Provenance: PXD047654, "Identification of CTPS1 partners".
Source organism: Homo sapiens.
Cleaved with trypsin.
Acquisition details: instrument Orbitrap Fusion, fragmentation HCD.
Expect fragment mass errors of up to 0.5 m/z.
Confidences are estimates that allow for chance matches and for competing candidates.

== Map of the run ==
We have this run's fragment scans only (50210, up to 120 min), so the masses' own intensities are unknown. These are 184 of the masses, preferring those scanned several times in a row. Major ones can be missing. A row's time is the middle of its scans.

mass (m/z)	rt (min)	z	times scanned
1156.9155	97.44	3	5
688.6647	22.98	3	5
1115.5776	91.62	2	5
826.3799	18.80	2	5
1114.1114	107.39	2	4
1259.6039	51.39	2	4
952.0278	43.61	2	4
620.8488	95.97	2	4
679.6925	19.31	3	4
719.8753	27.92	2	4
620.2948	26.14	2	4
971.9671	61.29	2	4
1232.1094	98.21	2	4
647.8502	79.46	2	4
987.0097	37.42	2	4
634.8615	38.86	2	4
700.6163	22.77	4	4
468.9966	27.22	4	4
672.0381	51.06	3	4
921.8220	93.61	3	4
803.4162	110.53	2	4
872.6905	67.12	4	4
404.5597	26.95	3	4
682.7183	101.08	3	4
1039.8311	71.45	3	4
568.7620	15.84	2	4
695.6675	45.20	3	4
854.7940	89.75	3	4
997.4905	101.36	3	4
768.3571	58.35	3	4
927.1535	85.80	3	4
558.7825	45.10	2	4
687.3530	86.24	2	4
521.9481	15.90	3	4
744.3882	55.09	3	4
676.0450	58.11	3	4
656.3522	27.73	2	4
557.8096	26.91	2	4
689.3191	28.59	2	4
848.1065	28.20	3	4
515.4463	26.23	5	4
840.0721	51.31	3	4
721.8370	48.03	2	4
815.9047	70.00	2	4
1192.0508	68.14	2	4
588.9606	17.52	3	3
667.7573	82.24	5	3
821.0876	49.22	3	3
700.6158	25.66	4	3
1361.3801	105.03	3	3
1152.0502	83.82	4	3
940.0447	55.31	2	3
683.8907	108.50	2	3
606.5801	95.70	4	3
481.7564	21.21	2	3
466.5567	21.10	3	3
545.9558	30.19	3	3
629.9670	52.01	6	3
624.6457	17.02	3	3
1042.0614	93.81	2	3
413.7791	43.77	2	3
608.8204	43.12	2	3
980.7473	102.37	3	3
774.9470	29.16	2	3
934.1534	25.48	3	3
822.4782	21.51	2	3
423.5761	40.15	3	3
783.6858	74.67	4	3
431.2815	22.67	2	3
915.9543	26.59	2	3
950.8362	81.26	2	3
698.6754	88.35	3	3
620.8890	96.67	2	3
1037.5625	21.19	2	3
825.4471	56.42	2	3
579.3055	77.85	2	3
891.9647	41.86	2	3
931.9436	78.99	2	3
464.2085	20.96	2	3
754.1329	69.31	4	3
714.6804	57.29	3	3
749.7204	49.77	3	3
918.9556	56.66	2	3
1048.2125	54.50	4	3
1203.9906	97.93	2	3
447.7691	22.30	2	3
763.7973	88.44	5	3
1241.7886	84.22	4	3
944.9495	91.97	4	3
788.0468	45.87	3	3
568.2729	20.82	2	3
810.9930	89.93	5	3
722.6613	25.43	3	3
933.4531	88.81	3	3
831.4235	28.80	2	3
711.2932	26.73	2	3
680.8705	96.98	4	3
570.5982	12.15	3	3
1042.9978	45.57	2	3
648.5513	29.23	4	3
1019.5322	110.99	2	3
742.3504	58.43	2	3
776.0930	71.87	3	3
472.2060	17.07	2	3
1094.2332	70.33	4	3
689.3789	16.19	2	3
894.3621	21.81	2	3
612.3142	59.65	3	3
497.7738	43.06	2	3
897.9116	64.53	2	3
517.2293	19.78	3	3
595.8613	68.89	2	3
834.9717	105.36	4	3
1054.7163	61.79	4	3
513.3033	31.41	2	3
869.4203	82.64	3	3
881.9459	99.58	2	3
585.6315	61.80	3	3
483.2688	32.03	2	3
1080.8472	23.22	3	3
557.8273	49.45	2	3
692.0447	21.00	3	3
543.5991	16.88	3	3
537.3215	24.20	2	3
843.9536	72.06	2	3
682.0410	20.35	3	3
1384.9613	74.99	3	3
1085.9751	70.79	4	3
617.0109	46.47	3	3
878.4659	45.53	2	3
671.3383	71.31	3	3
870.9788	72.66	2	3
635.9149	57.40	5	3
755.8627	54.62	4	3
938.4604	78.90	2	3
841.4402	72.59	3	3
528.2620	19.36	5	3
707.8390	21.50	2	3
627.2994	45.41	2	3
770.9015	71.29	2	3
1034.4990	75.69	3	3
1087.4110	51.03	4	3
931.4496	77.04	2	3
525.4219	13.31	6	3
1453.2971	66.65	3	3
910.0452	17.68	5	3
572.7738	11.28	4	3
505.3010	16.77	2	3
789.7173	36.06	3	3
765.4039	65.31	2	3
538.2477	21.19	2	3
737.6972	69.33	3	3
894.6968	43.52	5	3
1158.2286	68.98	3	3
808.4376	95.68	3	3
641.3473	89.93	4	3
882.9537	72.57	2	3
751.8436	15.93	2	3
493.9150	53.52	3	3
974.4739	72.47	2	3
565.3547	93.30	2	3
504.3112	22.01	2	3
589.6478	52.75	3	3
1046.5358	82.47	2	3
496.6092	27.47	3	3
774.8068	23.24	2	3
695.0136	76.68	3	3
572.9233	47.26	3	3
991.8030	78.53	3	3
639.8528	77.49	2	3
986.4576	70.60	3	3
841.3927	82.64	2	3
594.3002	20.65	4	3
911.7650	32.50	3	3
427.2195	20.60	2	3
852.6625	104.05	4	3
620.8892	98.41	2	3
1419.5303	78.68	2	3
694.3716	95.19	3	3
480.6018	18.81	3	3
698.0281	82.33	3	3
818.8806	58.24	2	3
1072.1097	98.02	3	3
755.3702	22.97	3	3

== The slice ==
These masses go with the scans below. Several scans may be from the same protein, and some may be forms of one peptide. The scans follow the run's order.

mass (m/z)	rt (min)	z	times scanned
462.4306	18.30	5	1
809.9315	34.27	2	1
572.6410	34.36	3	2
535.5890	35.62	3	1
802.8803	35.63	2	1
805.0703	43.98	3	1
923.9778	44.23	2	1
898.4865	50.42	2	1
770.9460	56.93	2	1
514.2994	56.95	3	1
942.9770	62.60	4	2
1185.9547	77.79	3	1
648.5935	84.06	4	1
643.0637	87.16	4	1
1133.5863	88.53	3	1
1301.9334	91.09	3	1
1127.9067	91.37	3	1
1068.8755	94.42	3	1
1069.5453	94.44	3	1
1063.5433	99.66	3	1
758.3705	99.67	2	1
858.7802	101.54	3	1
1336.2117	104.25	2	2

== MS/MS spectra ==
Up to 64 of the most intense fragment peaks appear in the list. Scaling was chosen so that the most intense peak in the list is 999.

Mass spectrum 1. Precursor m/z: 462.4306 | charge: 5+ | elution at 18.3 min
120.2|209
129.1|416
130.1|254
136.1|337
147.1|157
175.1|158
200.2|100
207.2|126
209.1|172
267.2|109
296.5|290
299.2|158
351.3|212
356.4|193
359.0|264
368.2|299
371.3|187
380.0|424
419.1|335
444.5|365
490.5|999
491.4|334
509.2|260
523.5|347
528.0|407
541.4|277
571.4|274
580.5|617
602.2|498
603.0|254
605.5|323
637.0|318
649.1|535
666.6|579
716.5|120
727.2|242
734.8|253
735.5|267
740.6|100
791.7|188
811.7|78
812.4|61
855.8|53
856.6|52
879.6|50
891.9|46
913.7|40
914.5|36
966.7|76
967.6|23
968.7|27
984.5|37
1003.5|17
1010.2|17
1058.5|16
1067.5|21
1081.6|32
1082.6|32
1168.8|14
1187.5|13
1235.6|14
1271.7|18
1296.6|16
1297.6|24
Marked peaks: 147.1: y1 +K | 380.0: y6++ | 666.6: y10++ | 734.8: y11++ +H | 490.5: y11+++ | 791.7: y12++ +L | 528.0: y12+++ | 855.8: y13++ +E | 891.9: y14++ +A | 356.4: b3 +FAH | 207.2: b4++ +G | 727.2: b7 +NAE | 129.1: y1-H2O | 740.6: y6-H2O | 444.5: y7++ or y10+++ | 509.2: b5-H2O or y8++ | 602.2: y9++ or y5 | 120.2: F immonium
Top hit: FAHGNAELHEWEERRDALK - very strong, 99%

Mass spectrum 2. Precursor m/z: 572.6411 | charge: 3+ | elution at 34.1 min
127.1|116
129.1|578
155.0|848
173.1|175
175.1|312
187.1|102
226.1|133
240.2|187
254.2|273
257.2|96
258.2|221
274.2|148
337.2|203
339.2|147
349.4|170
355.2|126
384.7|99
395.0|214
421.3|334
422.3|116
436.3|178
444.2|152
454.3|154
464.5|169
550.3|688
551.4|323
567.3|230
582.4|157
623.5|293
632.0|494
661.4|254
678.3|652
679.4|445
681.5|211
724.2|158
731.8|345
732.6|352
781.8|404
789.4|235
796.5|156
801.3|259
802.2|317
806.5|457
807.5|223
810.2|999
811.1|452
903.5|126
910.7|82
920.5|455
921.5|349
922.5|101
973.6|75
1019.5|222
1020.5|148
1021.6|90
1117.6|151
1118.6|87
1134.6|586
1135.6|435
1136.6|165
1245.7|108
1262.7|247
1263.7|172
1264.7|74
Marked peaks: 175.1: y1 +R | 274.2: y2 +V | 421.3: y3 +F | 550.3: y4 +E | 678.3: y5 +Q | 806.5: y6 +Q | 920.5: y7 +N | 1019.5: y8 +V | 1134.6: y9 +D | 1262.7: y10 +K | 632.0: y10++ | 681.5: y11++ +V | 731.8: y12++ +T | 781.8: y13++ +V | 810.2: y14++ +G | 155.0: b2 +PG | 254.2: b3 +V | 355.2: b4 +T | 454.3: b5 +V | 582.4: b6 +K | 349.4: b7++ +D | 796.5: b8 +V | 910.7: b9 +N | 257.2: y2-NH3 | 661.4: y5-NH3 | 789.4: y6-NH3 | 1245.7: y10-NH3 | 337.2: b4-H2O | 436.3: b5-H2O | 127.1: a2 | 226.1: a3 | 422.3: y3 isotope | 551.4: y4 isotope | 807.5: y6 isotope | 1020.5: y8 isotope | 1135.6: y9 isotope | 1263.7: y10 isotope
Top hit: PGVTVKDVNQQEFVR - very strong, 99%

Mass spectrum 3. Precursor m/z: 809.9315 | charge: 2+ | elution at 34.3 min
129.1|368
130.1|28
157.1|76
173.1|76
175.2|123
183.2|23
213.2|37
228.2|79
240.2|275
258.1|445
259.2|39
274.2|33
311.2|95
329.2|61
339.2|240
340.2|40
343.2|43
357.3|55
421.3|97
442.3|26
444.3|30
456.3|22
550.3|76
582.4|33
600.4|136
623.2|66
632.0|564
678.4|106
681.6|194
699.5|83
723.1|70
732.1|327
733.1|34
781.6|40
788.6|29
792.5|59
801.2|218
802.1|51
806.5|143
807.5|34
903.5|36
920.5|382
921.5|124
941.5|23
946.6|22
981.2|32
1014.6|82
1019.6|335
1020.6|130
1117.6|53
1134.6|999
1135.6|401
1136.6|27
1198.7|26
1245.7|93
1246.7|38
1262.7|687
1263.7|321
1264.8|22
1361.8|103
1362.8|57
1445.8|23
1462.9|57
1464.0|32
Compared with scan 2, the neutral mass is about 97.05 Da lighter. The peaks in common include that scan's y7, y8, y9, y10, y10++, y11++, y12++ and y13++. Moved by the same mass: that scan's b3 to 157.1 (b2 here), b4 to 258.1 (b3 here), b5 to 357.3 (b4 here), b8 to 699.5 (b7 here).
Marked peaks: 175.2: y1 +R | 274.2: y2 +V | 421.3: y3 +F | 550.3: y4 +E | 678.4: y5 +Q | 806.5: y6 +Q | 920.5: y7 +N | 1019.6: y8 +V | 1134.6: y9 +D | 1262.7: y10 +K | 632.0: y10++ | 1361.8: y11 +V | 681.6: y11++ | 1462.9: y12 +T | 732.1: y12++ | 781.6: y13++ +V | 157.1: b2 +GV | 258.1: b3 +T | 357.3: b4 +V | 600.4: b6 +KD | 699.5: b7 +V | 941.5: b9 +NQ | 1198.7: b11 +QE | 903.5: y7-NH3 | 1117.6: y9-NH3 | 1245.7: y10-NH3 | 1445.8: y12-NH3 | 240.2: b3-H2O | 339.2: b4-H2O | 582.4: b6-H2O | 129.1: a2 | 329.2: a4 | 801.2: precursor-H2O++ | 807.5: y6 isotope | 921.5: y7 isotope | 1020.6: y8 isotope | 1135.6: y9 isotope | 1246.7: y10-NH3 isotope | 1263.7: y10 isotope | 1362.8: y11 isotope | 1464.0: y12 isotope
Top hit: GVTVKDVNQQEFVR - very strong, 99%

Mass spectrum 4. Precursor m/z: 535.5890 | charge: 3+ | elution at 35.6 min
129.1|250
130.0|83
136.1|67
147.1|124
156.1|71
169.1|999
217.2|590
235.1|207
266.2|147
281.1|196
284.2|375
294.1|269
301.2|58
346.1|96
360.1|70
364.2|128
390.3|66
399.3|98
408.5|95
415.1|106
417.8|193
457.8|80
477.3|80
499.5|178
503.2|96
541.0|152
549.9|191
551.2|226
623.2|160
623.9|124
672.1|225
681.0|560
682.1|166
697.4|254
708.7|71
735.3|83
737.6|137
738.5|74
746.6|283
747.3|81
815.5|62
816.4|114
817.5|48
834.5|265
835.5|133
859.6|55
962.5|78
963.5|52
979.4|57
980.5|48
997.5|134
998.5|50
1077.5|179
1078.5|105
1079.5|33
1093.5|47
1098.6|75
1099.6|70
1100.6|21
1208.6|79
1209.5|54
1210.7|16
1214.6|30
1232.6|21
Marked peaks: 147.1: y1 +K | 284.2: y2 +H | 399.3: y3 +D | 697.4: y6 +ANI | 834.5: y7 +H | 417.8: y7++ | 997.5: y8 +Y | 499.5: y8++ | 1098.6: y9 +T | 549.9: y9++ | 623.2: y10++ +F | 681.0: y11++ +D | 746.6: y12++ +M | 360.1: b3 +LMD | 979.4: b8 | 1093.5: b9 +N | 129.1: y1-H2O | 266.2: y2-H2O | 816.4: y7-H2O | 541.0: y9-H2O++ | 672.1: y11-H2O++ | 737.6: y12-H2O++ | 217.2: a2 | 136.1: Y immonium | 817.5: y7-H2O isotope | 835.5: y7 isotope | 998.5: y8 isotope
Top hit: LMDFTYHANIDHK - very strong, 99%

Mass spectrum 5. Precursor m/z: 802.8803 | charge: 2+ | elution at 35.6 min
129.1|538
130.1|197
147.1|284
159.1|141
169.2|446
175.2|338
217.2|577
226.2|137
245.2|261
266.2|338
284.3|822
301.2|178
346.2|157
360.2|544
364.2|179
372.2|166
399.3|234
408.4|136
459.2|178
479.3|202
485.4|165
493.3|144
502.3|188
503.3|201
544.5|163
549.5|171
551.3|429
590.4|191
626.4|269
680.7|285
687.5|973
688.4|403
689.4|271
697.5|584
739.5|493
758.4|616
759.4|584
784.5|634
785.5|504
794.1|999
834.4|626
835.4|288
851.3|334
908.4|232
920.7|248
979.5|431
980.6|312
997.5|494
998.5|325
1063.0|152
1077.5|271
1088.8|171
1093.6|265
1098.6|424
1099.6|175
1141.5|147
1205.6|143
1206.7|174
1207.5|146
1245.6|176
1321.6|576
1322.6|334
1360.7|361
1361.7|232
Same neutral mass as scan 4, at another charge and at about the same time. The peaks in common include scan 4's b9, y1, y2, y3, y6, y7, y8 and y9.
Marked peaks: 147.1: y1 +K | 284.3: y2 +H | 399.3: y3 +D | 626.4: y5 +NI | 697.5: y6 +A | 834.4: y7 +H | 997.5: y8 +Y | 1098.6: y9 +T | 1245.6: y10 +F | 1360.7: y11 +D | 245.2: b2 +LM | 360.2: b3 +D | 908.4: b7 | 979.5: b8 +A | 1093.6: b9 +N | 1206.7: b10 +I | 1321.6: b11 +D | 129.1: y1-H2O | 266.2: y2-H2O | 590.4: b5-H2O | 217.2: a2 | 479.3: a4 | 794.1: precursor-H2O++ | 835.4: y7 isotope | 980.6: b8 isotope | 998.5: y8 isotope | 1099.6: y9 isotope | 1207.5: b10 isotope | 1322.6: b11 isotope | 1361.7: y11 isotope
Top hit: LMDFTYHANIDHK - very strong, 99%

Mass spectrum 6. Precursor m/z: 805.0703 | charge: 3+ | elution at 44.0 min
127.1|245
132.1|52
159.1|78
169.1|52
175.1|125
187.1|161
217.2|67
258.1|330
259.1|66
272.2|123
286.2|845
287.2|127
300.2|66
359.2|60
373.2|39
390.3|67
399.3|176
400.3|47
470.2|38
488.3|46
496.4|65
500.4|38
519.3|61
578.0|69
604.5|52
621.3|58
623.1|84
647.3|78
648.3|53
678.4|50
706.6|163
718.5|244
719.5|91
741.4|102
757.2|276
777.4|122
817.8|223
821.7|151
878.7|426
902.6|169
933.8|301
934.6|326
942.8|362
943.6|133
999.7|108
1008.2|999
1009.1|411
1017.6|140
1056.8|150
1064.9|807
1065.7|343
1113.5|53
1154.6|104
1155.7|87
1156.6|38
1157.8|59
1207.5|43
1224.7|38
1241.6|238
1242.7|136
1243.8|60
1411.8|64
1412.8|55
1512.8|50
Marked peaks: 175.1: y1 +R | 390.3: y3 +SK | 519.3: y4 +E | 647.3: y5 +Q | 718.5: y6 +A | 902.6: y8 +AI | 1017.6: y9 +D | 1154.6: y10 +H | 1241.6: y11 +S | 1411.8: y13 +GI | 706.6: y13++ | 1512.8: y14 +T | 757.2: y14++ | 821.7: y15++ +E | 878.7: y16++ +N | 942.8: y17++ +Q | 1008.2: y18++ +M | 1064.9: y19++ +I | 1157.8: y20++ +W | 286.2: b2 +VW | 399.3: b3 +I | 1224.7: y11-NH3 | 258.1: a2 | 159.1: W immonium | 400.3: b3 isotope | 719.5: y6 isotope | 1155.7: y10 isotope | 1242.7: y11 isotope | 1412.8: y13 isotope
Top hit: VWIMQNETGISHDAIAQESKR - very strong, 99%

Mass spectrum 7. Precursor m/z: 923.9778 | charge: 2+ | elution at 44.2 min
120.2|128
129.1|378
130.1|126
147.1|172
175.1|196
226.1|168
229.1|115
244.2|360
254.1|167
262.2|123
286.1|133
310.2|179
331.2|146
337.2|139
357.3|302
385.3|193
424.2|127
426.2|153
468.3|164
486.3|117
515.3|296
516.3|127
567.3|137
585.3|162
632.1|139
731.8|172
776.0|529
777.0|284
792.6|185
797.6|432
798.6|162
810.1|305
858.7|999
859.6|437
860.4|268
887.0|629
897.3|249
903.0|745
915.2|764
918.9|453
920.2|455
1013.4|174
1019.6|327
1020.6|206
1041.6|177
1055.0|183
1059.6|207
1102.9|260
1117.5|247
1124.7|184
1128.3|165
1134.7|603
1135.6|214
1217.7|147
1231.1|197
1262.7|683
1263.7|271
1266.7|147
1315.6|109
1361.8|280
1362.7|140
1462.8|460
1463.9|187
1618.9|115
Against scan 2, this peptide measures about 131.04 Da heavier. Shared peaks include scan 2's y1, y8, y9, y10, y10++ and y14++. Moved by the same mass: that scan's b2 to 286.1 (b3 here), b3 to 385.3 (b4 here), b4 to 486.3 (b5 here), b5 to 585.3 (b6 here), b9 to 1041.6 (b10 here).
Marked peaks: 175.1: y1 +R | 1019.6: y8 | 1134.7: y9 +D | 1262.7: y10 +K | 632.1: y10++ | 1361.8: y11 +V | 1462.8: y12 +T | 1618.9: y14 +GV | 810.1: y14++ | 858.7: y15++ +P | 229.1: b2 +MP | 286.1: b3 +G | 385.3: b4 +V | 486.3: b5 +T | 585.3: b6 +V | 1041.6: b10 | 1117.5: y9-NH3 | 468.3: b5-H2O | 567.3: b6-H2O | 357.3: a4 | 915.2: precursor-H2O++ | 120.2: F immonium | 1020.6: y8 isotope | 1135.6: y9 isotope | 1263.7: y10 isotope | 1362.7: y11 isotope | 1463.9: y12 isotope
Top hit: MPGVTVKDVNQQEFVR - very strong, 99%

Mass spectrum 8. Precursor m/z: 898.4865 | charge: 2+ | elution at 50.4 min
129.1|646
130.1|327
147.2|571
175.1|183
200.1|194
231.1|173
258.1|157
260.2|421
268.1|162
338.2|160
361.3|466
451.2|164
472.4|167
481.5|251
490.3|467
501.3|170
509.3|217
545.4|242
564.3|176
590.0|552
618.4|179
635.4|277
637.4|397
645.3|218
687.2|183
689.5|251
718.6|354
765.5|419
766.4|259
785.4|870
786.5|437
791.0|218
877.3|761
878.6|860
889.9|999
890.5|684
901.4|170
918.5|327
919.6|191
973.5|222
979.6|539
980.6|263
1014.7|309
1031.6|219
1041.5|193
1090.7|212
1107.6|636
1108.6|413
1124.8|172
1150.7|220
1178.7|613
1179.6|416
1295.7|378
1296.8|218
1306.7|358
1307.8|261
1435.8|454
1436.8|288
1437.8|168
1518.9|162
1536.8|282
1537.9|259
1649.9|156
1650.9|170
Marked peaks: 147.2: y1 +K | 260.2: y2 +L | 361.3: y3 +T | 490.3: y4 +E | 618.4: y5 +Q | 689.5: y6 +A | 918.5: y8 +TQ | 1031.6: y9 +L | 268.1: b2 +[Gln->pyro-Glu]-QR | 509.3: b4 +LQ | 637.4: b5 +Q | 765.5: b6 +Q | 878.6: b7 +L | 979.6: b8 +T | 1107.6: b9 +Q | 1178.7: b10 +A | 590.0: b10++ | 1306.7: b11 +Q | 1435.8: b12 +E | 718.6: b12++ | 1536.8: b13 +T | 1649.9: b14 +L | 129.1: y1-H2O | 472.4: y4-H2O | 635.4: y11-H2O++ | 1090.7: b9-NH3 | 1518.9: b13-H2O | 1150.7: a10 | 481.5: a4 or b8-H2O++ | 889.9: precursor-H2O++ | 766.4: b6 isotope | 919.6: y8 isotope | 980.6: b8 isotope | 1108.6: b9 isotope | 1179.6: b10 isotope | 1307.8: b11 isotope | 1436.8: b12 isotope | 1537.9: b13 isotope | 1650.9: b14 isotope
Top hit: [Gln->pyro-Glu]-QRLQQQLTQAQETLK - very strong, 99%

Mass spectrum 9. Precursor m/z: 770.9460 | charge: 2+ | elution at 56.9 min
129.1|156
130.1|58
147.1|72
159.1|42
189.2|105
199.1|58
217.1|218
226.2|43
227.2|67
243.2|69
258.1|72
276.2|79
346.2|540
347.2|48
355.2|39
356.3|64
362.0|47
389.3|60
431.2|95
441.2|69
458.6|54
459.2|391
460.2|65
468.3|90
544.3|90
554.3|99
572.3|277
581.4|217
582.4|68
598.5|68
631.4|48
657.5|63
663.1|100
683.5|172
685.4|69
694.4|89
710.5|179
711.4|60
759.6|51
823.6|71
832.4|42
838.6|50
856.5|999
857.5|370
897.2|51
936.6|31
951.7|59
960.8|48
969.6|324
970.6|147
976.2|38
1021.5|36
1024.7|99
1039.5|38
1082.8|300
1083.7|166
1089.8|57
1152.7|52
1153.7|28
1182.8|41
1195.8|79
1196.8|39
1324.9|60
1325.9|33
Marked peaks: 147.1: y1 +K | 276.2: y2 +E | 389.3: y3 +I | 631.4: y5 +EI | 759.6: y6 +K | 856.5: y7 +P | 969.6: y8 +I | 1082.8: y9 +L | 1195.8: y10 +I | 598.5: y10++ | 1324.9: y11 +E | 663.1: y11++ | 217.1: b2 +SE | 346.2: b3 +E | 459.2: b4 +I | 572.3: b5 +L | 685.4: b6 +I | 1039.5: b9 +PKE | 1152.7: b10 +I | 129.1: y1-H2O | 258.1: y2-H2O | 838.6: y7-H2O | 951.7: y8-H2O | 199.1: b2-H2O | 441.2: b4-H2O | 554.3: b5-H2O | 1021.5: b9-H2O | 189.2: a2 | 431.2: a4 | 544.3: a5 | 460.2: b4 isotope | 857.5: y7 isotope | 970.6: y8 isotope | 1083.7: y9 isotope | 1153.7: b10 isotope | 1196.8: y10 isotope | 1325.9: y11 isotope
Top hit: SEEILIPKEIIEK - very strong, 99%

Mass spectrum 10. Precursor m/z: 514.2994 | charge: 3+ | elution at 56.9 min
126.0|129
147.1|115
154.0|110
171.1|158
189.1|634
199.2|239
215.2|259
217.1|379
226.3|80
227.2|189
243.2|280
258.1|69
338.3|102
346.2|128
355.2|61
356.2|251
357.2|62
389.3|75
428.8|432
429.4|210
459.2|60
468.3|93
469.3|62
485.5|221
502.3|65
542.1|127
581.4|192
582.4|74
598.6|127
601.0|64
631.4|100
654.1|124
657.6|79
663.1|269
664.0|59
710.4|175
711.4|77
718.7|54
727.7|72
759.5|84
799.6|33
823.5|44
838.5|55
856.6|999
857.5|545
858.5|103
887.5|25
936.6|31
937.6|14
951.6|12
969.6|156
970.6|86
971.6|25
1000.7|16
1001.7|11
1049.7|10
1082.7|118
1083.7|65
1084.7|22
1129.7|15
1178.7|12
The same neutral mass as scan 9, at another charge and at about the same time. The peaks in common include scan 9's y3, y5, y6, y7, y8, y9, y10++ and y11++.
Marked peaks: 147.1: y1 +K | 389.3: y3 +IE | 502.3: y4 +I | 631.4: y5 +E | 759.5: y6 +K | 856.6: y7 +P | 428.8: y7++ | 969.6: y8 +I | 1082.7: y9 +L | 542.1: y9++ | 598.6: y10++ +I | 663.1: y11++ +E | 727.7: y12++ +E | 217.1: b2 +SE | 346.2: b3 +E | 459.2: b4 +I | 258.1: y2-H2O | 838.5: y7-H2O | 654.1: y11-H2O++ | 718.7: y12-H2O++ | 199.2: b2-H2O | 189.1: a2 | 485.5: y8++ or y12+++ | 857.5: y7 isotope | 970.6: y8 isotope | 1083.7: y9 isotope
Top hit: SEEILIPKEIIEK - very strong, 99%

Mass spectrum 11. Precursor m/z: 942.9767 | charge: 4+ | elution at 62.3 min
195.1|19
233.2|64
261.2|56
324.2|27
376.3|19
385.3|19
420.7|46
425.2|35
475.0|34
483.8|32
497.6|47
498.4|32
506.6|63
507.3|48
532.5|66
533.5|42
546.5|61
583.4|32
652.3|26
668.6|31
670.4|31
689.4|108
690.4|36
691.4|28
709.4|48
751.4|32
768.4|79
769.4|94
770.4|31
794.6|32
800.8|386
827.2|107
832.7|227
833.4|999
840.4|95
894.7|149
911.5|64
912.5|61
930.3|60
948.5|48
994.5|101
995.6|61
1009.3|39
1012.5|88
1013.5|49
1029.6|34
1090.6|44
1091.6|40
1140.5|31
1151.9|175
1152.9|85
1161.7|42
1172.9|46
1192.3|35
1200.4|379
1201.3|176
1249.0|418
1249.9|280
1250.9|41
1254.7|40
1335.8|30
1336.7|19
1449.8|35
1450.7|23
Marked peaks: no ion series assigned
Top hit: not identified

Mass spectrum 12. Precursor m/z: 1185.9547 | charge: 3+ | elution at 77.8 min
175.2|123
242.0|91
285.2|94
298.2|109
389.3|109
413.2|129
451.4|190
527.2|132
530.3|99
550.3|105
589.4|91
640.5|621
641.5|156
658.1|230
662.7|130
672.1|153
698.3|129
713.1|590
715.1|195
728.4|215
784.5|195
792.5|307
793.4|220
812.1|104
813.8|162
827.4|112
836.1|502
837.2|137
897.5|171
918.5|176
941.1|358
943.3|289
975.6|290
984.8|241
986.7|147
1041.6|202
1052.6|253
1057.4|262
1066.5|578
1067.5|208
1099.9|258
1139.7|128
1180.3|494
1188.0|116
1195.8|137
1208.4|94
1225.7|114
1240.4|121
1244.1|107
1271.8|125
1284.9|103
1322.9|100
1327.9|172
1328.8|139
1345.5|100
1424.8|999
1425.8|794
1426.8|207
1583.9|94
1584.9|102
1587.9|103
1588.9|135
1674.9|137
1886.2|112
Marked peaks: 175.2: y1 +R | 451.4: y3 +YL | 550.3: y4 +V | 784.5: y6 +YA | 1041.6: y8 +EQ | 1327.9: y11 +GTQ | 1424.8: y12 +P | 713.1: y12++ | 1587.9: y13 +Y | 1674.9: y14 +S | 943.3: y16++ +PL | 986.7: y17++ +S | 285.2: b2 +RQ | 413.2: b3 +Q | 527.2: b4 +N | 640.5: b5 +I | 897.5: b7 +KE | 1195.8: b10 +GLQ | 672.1: b11++ +F | 728.4: b12++ +I | 1583.9: b13 +Q | 792.5: b13++ | 836.1: b14++ +S | 941.1: b16++ +PL | 984.8: b17++ +S | 1066.5: b18++ +Y | 975.6: b17-H2O++ | 641.5: b5 isotope | 1328.8: y11 isotope | 1425.8: y12 isotope | 1584.9: b13 isotope
Top hit: RQQNIKEGLQFIQSPLSYPGTQEQYAVYLR isolated at M+1 - very strong, 99%

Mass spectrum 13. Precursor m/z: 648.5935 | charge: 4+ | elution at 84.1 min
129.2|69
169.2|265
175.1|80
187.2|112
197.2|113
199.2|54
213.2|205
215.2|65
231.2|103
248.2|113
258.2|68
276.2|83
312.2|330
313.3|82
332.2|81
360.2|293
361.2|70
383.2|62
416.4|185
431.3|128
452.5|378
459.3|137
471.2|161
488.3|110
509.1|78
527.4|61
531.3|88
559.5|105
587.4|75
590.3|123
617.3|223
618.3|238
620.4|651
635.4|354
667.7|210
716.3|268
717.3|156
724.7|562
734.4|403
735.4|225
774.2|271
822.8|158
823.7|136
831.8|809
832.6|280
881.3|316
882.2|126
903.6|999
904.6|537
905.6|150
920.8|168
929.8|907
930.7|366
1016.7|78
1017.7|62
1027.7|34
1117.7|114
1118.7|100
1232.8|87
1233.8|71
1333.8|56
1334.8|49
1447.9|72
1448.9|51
Marked peaks: 175.1: y1 +R | 416.4: y3 +KI | 531.3: y4 +D | 903.6: y7 +PFK | 452.5: y7++ | 1016.7: y8 +I | 509.1: y8++ | 1117.7: y9 +T | 559.5: y9++ | 1232.8: y10 +D | 1333.8: y11 +T | 667.7: y11++ | 1447.9: y12 +N | 724.7: y12++ | 774.2: y13++ +V | 831.8: y14++ +D | 881.3: y15++ +V | 929.8: y16++ +P | 620.4: y16+++ | 276.2: b2 +QF | 187.2: b3++ +P | 488.3: b4 +D | 635.4: b5 +F | 734.4: b6 +V | 258.2: b2-H2O | 471.2: b4-NH3 | 617.3: b5-H2O | 618.3: b5-NH3 | 1027.7: b9-H2O | 248.2: a2 | 735.4: b6 isotope | 904.6: y7 isotope | 1017.7: y8 isotope | 1118.7: y9 isotope | 1233.8: y10 isotope | 1334.8: y11 isotope | 1448.9: y12 isotope
Top hit: QFPDFVPVDVNTDTIPFKDKIR - very strong, 99%

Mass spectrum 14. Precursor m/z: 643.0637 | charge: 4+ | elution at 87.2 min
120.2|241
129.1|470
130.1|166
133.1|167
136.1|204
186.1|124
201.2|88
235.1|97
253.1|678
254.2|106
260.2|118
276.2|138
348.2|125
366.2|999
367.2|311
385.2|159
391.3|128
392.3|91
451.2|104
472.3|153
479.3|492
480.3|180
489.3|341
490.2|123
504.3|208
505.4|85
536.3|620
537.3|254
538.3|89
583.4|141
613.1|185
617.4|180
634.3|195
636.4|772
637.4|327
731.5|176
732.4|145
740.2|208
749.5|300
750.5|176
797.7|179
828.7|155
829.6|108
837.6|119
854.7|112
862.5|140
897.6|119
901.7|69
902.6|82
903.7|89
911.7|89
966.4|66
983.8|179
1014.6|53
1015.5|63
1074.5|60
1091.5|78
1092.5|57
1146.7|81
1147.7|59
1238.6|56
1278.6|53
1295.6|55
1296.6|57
Marked peaks: 133.1: y1 +N | 489.3: y4 +KDL | 636.4: y5 +F | 749.5: y6 +L | 1146.7: y9 +YSF | 740.2: y12++ +FGK | 797.7: y13++ +D | 854.7: y14++ +N | 253.1: b2 +DH | 366.2: b3 +L | 479.3: b4 +I | 536.3: b5 +G | 862.5: b8 +PND | 1091.5: b10 +ND | 1238.6: b11 +F | 1295.6: b12 +G | 837.6: b15++ +KYS | 472.3: y4-NH3 | 966.4: y8-NH3 | 235.1: b2-H2O | 348.2: b3-H2O | 1074.5: b10-NH3 | 1278.6: b12-NH3 | 120.2: F immonium | 136.1: Y immonium | 367.2: b3 isotope | 480.3: b4 isotope | 490.2: y4 isotope | 537.3: b5 isotope | 637.4: y5 isotope | 750.5: y6 isotope | 1092.5: b10 isotope | 1147.7: y9 isotope
Top hit: DHLIGPNDNDFGKYSFLFKDLN - very strong, 99%

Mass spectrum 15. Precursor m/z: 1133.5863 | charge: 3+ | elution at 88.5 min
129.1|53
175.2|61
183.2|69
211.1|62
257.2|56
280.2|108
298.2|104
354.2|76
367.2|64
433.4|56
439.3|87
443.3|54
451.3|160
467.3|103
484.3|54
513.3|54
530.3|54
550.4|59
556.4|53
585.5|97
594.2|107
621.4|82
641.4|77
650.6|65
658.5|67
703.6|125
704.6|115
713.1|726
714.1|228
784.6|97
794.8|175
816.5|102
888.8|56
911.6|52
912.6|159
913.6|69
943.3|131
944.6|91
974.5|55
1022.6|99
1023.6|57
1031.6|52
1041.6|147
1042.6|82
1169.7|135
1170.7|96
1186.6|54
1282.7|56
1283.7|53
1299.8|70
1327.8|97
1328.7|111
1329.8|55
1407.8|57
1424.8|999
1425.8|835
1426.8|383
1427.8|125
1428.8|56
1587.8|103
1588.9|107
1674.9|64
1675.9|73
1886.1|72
Marked peaks: 175.2: y1 +R | 451.3: y3 +YL | 550.4: y4 +V | 621.4: y5 +A | 784.6: y6 +Y | 912.6: y7 +Q | 1041.6: y8 +E | 1169.7: y9 +Q | 585.5: y9++ | 1327.8: y11 +GT | 1424.8: y12 +P | 713.1: y12++ | 1587.8: y13 +Y | 794.8: y13++ | 1674.9: y14 +S | 943.3: y16++ +PL | 257.2: b2 +QQ | 129.1: b2++ | 484.3: b4 +NI | 911.6: b8 | 1186.6: b10 +QF | 594.2: b10++ | 1299.8: b11 +I | 650.6: b11++ | 433.4: y3-H2O | 1407.8: y12-NH3 | 354.2: b3-NH3 | 467.3: b4-NH3 | 1022.6: b9-NH3 | 1282.7: b11-NH3 | 913.6: y7 isotope | 1042.6: y8 isotope | 1170.7: y9 isotope | 1283.7: b11-NH3 isotope | 1425.8: y12 isotope | 1588.9: y13 isotope | 1675.9: y14 isotope
Top hit: QQNIKEGLQFIQSPLSYPGTQEQYAVYLR - very strong, 99%

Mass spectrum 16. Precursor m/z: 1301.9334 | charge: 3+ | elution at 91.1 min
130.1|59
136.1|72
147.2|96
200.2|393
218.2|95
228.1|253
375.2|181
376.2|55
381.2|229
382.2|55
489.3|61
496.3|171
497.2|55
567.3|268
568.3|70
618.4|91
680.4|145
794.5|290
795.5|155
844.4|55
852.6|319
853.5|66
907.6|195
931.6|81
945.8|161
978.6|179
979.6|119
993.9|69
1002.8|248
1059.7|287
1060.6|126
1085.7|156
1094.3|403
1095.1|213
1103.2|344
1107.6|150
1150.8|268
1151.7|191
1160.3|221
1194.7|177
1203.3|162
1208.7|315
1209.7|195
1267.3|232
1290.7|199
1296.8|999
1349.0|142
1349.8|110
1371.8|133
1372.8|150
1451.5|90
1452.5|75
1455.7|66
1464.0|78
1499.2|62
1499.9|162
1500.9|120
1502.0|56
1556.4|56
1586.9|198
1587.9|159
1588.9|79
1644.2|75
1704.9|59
Marked peaks: 147.2: y1 +K | 218.2: y2 +A | 381.2: y3 +Y | 496.3: y4 +D | 567.3: y5 +A | 680.4: y6 +I | 794.5: y7 +N | 907.6: y8 +L | 978.6: y9 +A | 1107.6: y10 +E | 1208.7: y11 +T | 1371.8: y12 +Y | 1499.9: y13 +Q | 1586.9: y14 +S | 1451.5: y24++ | 1644.2: y28++ | 228.1: b2 +NL | 375.2: b3 +F | 489.3: b4 +N | 618.4: b5 +E | 852.6: b14++ | 945.8: b15++ +W | 1002.8: b16++ +N | 1059.7: b17++ +N | 1103.2: b18++ +S | 1203.3: b20++ +IS | 1267.3: b21++ +Q | 1349.0: b22++ +Y | 1464.0: b24++ +TE | 1499.2: b25++ +A | 1704.9: b29++ | 130.1: y1-NH3 | 1094.3: b18-H2O++ | 200.2: a2 or y2-H2O | 136.1: Y immonium | 376.2: b3 isotope | 382.2: y3 isotope | 497.2: y4 isotope | 568.3: y5 isotope | 795.5: y7 isotope | 979.6: y9 isotope | 1209.7: y11 isotope | 1587.9: y14 isotope
Top hit: NLFNEGNDVYREHDWNNSISQYTEALNIADYAK - very strong, 99%

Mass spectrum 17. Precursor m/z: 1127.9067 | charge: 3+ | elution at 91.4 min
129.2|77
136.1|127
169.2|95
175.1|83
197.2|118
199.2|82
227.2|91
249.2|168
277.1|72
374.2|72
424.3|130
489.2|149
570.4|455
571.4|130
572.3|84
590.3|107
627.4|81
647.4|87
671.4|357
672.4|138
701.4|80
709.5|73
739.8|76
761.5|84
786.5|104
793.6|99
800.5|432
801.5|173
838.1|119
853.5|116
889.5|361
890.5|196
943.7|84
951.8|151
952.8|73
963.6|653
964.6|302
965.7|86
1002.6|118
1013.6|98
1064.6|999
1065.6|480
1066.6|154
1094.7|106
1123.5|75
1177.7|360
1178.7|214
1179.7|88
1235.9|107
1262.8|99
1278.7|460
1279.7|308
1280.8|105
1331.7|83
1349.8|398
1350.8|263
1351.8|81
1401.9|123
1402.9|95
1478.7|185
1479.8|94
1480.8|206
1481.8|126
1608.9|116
Marked peaks: 175.1: y1 +R | 570.4: y5 | 671.4: y6 +T | 800.5: y7 +E | 963.6: y8 +Y | 1064.6: y9 +T | 1177.7: y10 +L | 1278.7: y11 +T | 1349.8: y12 +A | 1480.8: y13 +M | 1608.9: y14 +Q | 227.2: b2 +LI | 647.4: b5 +EKY | 761.5: b6 +N | 889.5: b7 +Q | 1262.8: b10 +PFE | 1478.7: b12 +DT | 739.8: b12++ | 838.1: b14++ +PV | 951.8: b16++ +VQ | 1331.7: y12-H2O | 943.7: y17-H2O++ | 199.2: a2 | 136.1: Y immonium | 571.4: y5 isotope | 672.4: y6 isotope | 801.5: y7 isotope | 890.5: b7 isotope | 964.6: y8 isotope | 1065.6: y9 isotope | 1178.7: y10 isotope | 1279.7: y11 isotope | 1350.8: y12 isotope | 1479.8: b12 isotope | 1481.8: y13 isotope
Top hit: LIEKYNQPFEDTPVVQMATLTYETPQGLR - very strong, 99%

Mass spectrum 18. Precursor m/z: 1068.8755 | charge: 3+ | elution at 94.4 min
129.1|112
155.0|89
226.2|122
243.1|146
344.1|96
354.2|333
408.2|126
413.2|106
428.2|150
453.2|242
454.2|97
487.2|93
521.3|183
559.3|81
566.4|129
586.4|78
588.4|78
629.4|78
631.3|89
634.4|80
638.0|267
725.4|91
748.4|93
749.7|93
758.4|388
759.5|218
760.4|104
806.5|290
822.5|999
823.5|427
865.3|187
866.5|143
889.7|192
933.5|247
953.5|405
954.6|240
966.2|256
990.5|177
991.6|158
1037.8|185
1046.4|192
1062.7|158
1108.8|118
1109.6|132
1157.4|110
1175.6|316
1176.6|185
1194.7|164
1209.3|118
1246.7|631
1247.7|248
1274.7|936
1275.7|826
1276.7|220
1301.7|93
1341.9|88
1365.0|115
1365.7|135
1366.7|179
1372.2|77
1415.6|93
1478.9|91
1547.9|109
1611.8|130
Marked peaks: 408.2: y3 +NM[Oxidation]K | 521.3: y4 +L | 725.4: y6 +GF | 822.5: y7 +P | 953.5: y8 +M | 1194.7: y10 +QI | 1365.7: y12 +GN | 1478.9: y13 +L | 966.2: y18++ | 634.4: b4 | 748.4: b5 +N | 990.5: b7 +LE | 1175.6: b9 +AN | 588.4: b9++ | 1274.7: b10 +V | 638.0: b10++ | 1246.7: a10 | 129.1: a1 or y1-H2O | 823.5: y7 isotope | 954.6: y8 isotope | 1176.6: b9 isotope | 1275.7: b10 isotope
Top hit: RYWQNLEANVPGAQVLGNQIMPGFLNM[Oxidation]K - strong, 90%

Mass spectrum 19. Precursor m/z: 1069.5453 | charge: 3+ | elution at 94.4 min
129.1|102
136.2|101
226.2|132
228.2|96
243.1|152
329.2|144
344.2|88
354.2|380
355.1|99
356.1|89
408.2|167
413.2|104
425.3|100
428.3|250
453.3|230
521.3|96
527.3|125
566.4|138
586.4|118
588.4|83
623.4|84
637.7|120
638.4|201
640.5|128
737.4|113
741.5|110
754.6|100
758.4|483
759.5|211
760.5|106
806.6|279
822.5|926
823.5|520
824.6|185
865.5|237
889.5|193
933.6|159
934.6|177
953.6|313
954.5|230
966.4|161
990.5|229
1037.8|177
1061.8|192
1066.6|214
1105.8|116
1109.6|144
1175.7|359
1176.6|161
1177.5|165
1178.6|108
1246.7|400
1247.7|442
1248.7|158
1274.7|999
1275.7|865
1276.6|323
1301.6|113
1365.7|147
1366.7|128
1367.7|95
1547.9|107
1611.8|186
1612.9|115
Marked peaks: 408.2: y3 +NM[Oxidation]K | 521.3: y4 +L | 822.5: y7 +PGF | 953.6: y8 +M | 1066.6: y9 +I | 1365.7: y12 +GNQ | 966.4: y18++ | 990.5: b7 | 1175.7: b9 +AN | 588.4: b9++ | 1274.7: b10 +V | 1177.5: y10-NH3 | 1246.7: a10 | 129.1: y1-H2O or a1 | 136.2: Y immonium | 823.5: y7 isotope | 954.5: y8 isotope | 1176.6: b9 isotope | 1178.6: y10-NH3 isotope | 1275.7: b10 isotope | 1366.7: y12 isotope
Top hit: RYWQNLEANVPGAQVLGNQIMPGFLNM[Oxidation]K isolated at M+2 - strong, 85%; else something else - very weak, 15%

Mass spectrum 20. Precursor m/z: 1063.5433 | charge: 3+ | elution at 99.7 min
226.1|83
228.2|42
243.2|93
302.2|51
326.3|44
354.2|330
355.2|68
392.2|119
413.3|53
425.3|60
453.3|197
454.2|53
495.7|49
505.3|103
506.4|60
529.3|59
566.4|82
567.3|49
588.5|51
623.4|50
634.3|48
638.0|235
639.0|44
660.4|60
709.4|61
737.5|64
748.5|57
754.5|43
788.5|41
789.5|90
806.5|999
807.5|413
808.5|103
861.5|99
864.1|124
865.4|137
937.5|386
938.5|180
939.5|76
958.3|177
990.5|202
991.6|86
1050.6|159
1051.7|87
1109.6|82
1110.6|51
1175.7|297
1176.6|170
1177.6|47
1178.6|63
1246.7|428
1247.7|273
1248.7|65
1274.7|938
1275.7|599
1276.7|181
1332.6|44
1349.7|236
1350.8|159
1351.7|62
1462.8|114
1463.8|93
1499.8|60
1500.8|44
Against scan 18, this peptide measures about 16.00 Da lighter. Shared peaks include scan 18's b4, b5, b7, b9, b9++, b10 and b10++. Shifted by that mass: scan 18's y3 to 392.2, y4 to 505.3, y6 to 709.4, y7 to 806.5, y8 to 937.5.
Marked peaks: 392.2: y3 +NMK | 505.3: y4 +L | 709.4: y6 +GF | 806.5: y7 +P | 937.5: y8 +M | 1050.6: y9 +I | 1178.6: y10 +Q | 1349.7: y12 +GN | 1462.8: y13 +L | 958.3: y18++ | 634.3: b4 | 748.5: b5 +N | 861.5: b6 +L | 990.5: b7 +E | 1175.7: b9 +AN | 588.5: b9++ | 1274.7: b10 +V | 638.0: b10++ | 1499.8: b13 +PGA | 864.1: b15++ +QV | 788.5: y7-H2O | 789.5: y7-NH3 | 1332.6: y12-NH3 | 302.2: b2-H2O | 1246.7: a10 | 807.5: y7 isotope | 938.5: y8 isotope | 991.6: b7 isotope | 1051.7: y9 isotope | 1176.6: b9 isotope | 1275.7: b10 isotope | 1350.8: y12 isotope | 1463.8: y13 isotope | 1500.8: b13 isotope
Top hit: RYWQNLEANVPGAQVLGNQIMPGFLNMK - very strong, 99%

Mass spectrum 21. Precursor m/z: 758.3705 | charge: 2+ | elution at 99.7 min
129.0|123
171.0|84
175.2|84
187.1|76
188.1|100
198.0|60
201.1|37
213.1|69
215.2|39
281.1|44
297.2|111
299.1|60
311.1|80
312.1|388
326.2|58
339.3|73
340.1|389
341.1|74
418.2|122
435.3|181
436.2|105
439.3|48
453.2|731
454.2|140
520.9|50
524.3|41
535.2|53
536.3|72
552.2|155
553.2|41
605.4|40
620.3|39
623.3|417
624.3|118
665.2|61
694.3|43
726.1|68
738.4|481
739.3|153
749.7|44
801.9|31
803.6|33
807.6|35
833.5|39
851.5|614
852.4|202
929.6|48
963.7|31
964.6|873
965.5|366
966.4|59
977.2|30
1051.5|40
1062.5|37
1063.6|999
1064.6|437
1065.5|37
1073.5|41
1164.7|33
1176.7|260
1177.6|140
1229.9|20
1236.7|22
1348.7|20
Marked peaks: 175.2: y1 +R | 453.2: y3 +DY | 851.5: y7 | 1176.7: y10 +PEV | 340.1: b3 +[Gln->pyro-Glu]-QEV | 665.2: b6 +PEV | 1063.6: b10 | 435.3: y3-H2O | 620.3: y5-NH3 | 833.5: y7-H2O | 1062.5: y9-NH3 | 213.1: a2 | 312.1: a3 | 454.2: y3 isotope | 852.4: y7 isotope | 1064.6: b10 isotope | 1177.6: y10 isotope
Top hit: [Gln->pyro-Glu]-QEVPEVTLSPDYR - moderate, 70%; else something else - very weak, 30%

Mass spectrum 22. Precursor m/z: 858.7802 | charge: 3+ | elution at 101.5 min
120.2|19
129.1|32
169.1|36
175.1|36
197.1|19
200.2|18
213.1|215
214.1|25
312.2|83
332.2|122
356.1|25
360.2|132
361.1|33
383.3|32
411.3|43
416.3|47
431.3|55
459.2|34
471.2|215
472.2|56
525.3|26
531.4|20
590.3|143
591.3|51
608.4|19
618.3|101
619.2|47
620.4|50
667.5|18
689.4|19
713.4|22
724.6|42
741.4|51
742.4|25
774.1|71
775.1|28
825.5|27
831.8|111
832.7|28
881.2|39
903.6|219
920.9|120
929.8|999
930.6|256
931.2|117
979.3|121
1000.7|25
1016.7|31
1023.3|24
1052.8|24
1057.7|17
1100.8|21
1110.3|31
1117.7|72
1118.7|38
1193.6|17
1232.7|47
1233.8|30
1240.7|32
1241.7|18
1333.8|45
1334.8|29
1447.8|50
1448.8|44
Against scan 13, this peptide measures about 17.03 Da lighter. Shared peaks include that scan's y10, y11, y12, y12++, y13++, y14++, y15++ and y16++. Shifted by that mass: scan 13's b4 to 471.2, b5 to 618.3.
Marked peaks: 175.1: y1 +R | 416.3: y3 +KI | 531.4: y4 +D | 903.6: y7 +PFK | 1016.7: y8 +I | 1117.7: y9 +T | 1232.7: y10 +D | 1333.8: y11 +T | 1447.8: y12 +N | 724.6: y12++ | 774.1: y13++ +V | 831.8: y14++ +D | 881.2: y15++ +V | 929.8: y16++ +P | 979.3: y17++ +V | 1052.8: y18++ +F | 1110.3: y19++ +D | 356.1: b3 +[Gln->pyro-Glu]-QFP | 471.2: b4 +D | 618.3: b5 +F | 590.3: a5 | 920.9: y16-H2O++ or y16-NH3++ | 120.2: F immonium | 472.2: b4 isotope | 619.2: b5 isotope | 1118.7: y9 isotope | 1233.8: y10 isotope | 1334.8: y11 isotope | 1448.8: y12 isotope
Top hit: [Gln->pyro-Glu]-QFPDFVPVDVNTDTIPFKDKIR - very strong, 99%

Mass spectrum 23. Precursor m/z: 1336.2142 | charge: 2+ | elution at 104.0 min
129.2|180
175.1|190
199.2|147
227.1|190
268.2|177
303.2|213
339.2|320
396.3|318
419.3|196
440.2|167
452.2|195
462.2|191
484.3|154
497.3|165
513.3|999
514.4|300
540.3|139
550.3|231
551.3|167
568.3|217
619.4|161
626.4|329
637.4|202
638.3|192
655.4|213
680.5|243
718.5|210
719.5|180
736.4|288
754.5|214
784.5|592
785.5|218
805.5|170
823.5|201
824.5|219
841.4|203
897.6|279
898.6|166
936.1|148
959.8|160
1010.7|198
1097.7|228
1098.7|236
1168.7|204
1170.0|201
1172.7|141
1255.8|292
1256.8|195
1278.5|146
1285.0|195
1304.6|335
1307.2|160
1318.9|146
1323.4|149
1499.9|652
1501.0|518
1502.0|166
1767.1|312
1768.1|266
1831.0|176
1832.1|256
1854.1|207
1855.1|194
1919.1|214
Marked peaks: 175.1: y1 +R | 303.2: y3 +GA | 513.3: y5 +PI | 626.4: y6 +L | 784.5: y8 +GT | 897.6: y9 +L | 1010.7: y10 +L | 1097.7: y11 +S | 1168.7: y12 +A | 1255.8: y13 +S | 1499.9: y15 +PF | 1831.0: y18 +PSM[Oxidation] | 959.8: y19++ +S | 268.2: b3 +GPL | 396.3: b4 +Q | 497.3: b5 +T | 568.3: b6 +A | 655.4: b7 +S | 754.5: b8 +V | 841.4: b9 +S | 1172.7: b12 +PSM[Oxidation] | 619.4: y13-H2O++ | 550.3: b6-H2O | 637.4: b7-H2O | 736.4: b8-H2O | 823.5: b9-H2O | 540.3: a6 | 514.4: y5 isotope | 785.5: y8 isotope | 898.6: y9 isotope | 1256.8: y13 isotope | 1501.0: y15 isotope
Top hit: GPLQTASVSPSM[Oxidation]PFSASLLGTLPIGAR - very strong, 99%

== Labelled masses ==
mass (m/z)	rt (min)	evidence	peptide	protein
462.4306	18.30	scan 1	FAHGNAELHEWEERRDALK	ZC3H7A
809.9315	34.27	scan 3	GVTVKDVNQQEFVR	RPS19
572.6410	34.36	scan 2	PGVTVKDVNQQEFVR	RPS19
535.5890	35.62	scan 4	LMDFTYHANIDHK	ZC3H7A
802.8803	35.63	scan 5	LMDFTYHANIDHK	ZC3H7A
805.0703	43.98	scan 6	VWIMQNETGISHDAIAQESKR	ZC3H7A
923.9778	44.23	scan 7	MPGVTVKDVNQQEFVR	RPS19
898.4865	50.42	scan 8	[Gln->pyro-Glu]-QRLQQQLTQAQETLK	TBL2
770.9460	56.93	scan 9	SEEILIPKEIIEK	ZC3H7A
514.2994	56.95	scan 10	SEEILIPKEIIEK	ZC3H7A
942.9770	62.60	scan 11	unassigned	-
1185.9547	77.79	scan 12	RQQNIKEGLQFIQSPLSYPGTQEQYAVYLR isolated at M+1	ZC3H7A
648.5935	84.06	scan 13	QFPDFVPVDVNTDTIPFKDKIR	DDX55
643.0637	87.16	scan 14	DHLIGPNDNDFGKYSFLFKDLN	ZC3H7A
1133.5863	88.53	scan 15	QQNIKEGLQFIQSPLSYPGTQEQYAVYLR	ZC3H7A
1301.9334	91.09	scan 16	NLFNEGNDVYREHDWNNSISQYTEALNIADYAK	ZC3H7A
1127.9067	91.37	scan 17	LIEKYNQPFEDTPVVQMATLTYETPQGLR	HJURP
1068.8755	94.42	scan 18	RYWQNLEANVPGAQVLGNQIMPGFLNM[Oxidation]K	ZC3H7A
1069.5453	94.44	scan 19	RYWQNLEANVPGAQVLGNQIMPGFLNM[Oxidation]K isolated at M+2	ZC3H7A
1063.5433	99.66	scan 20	RYWQNLEANVPGAQVLGNQIMPGFLNMK	ZC3H7A
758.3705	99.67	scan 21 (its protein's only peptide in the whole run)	[Gln->pyro-Glu]-QEVPEVTLSPDYR (uncertain)	PLEKHG4, if the peptide is right (rests on one peptide)
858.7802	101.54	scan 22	[Gln->pyro-Glu]-QFPDFVPVDVNTDTIPFKDKIR	DDX55
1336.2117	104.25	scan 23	GPLQTASVSPSM[Oxidation]PFSASLLGTLPIGAR	ZC3H7A

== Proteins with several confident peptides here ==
- Scans 1, 4, 5, 6, 9, 10, 12, 14, 15, 16, 18, 19, 20 and 23: 10 peptides of Zinc finger CCCH domain-containing protein 7A (ZC3H7A, Q8IWR0). These scans cover residues 11-40, 45-90, 308-334, 457-469, 660-707, 923-941 and 950-971 of its 971 residues.
- Scans 2, 3 and 7: 3 peptides of Small ribosomal subunit protein eS19 (RPS19, P39019). These scans cover residues 1-16 of its 145 residues.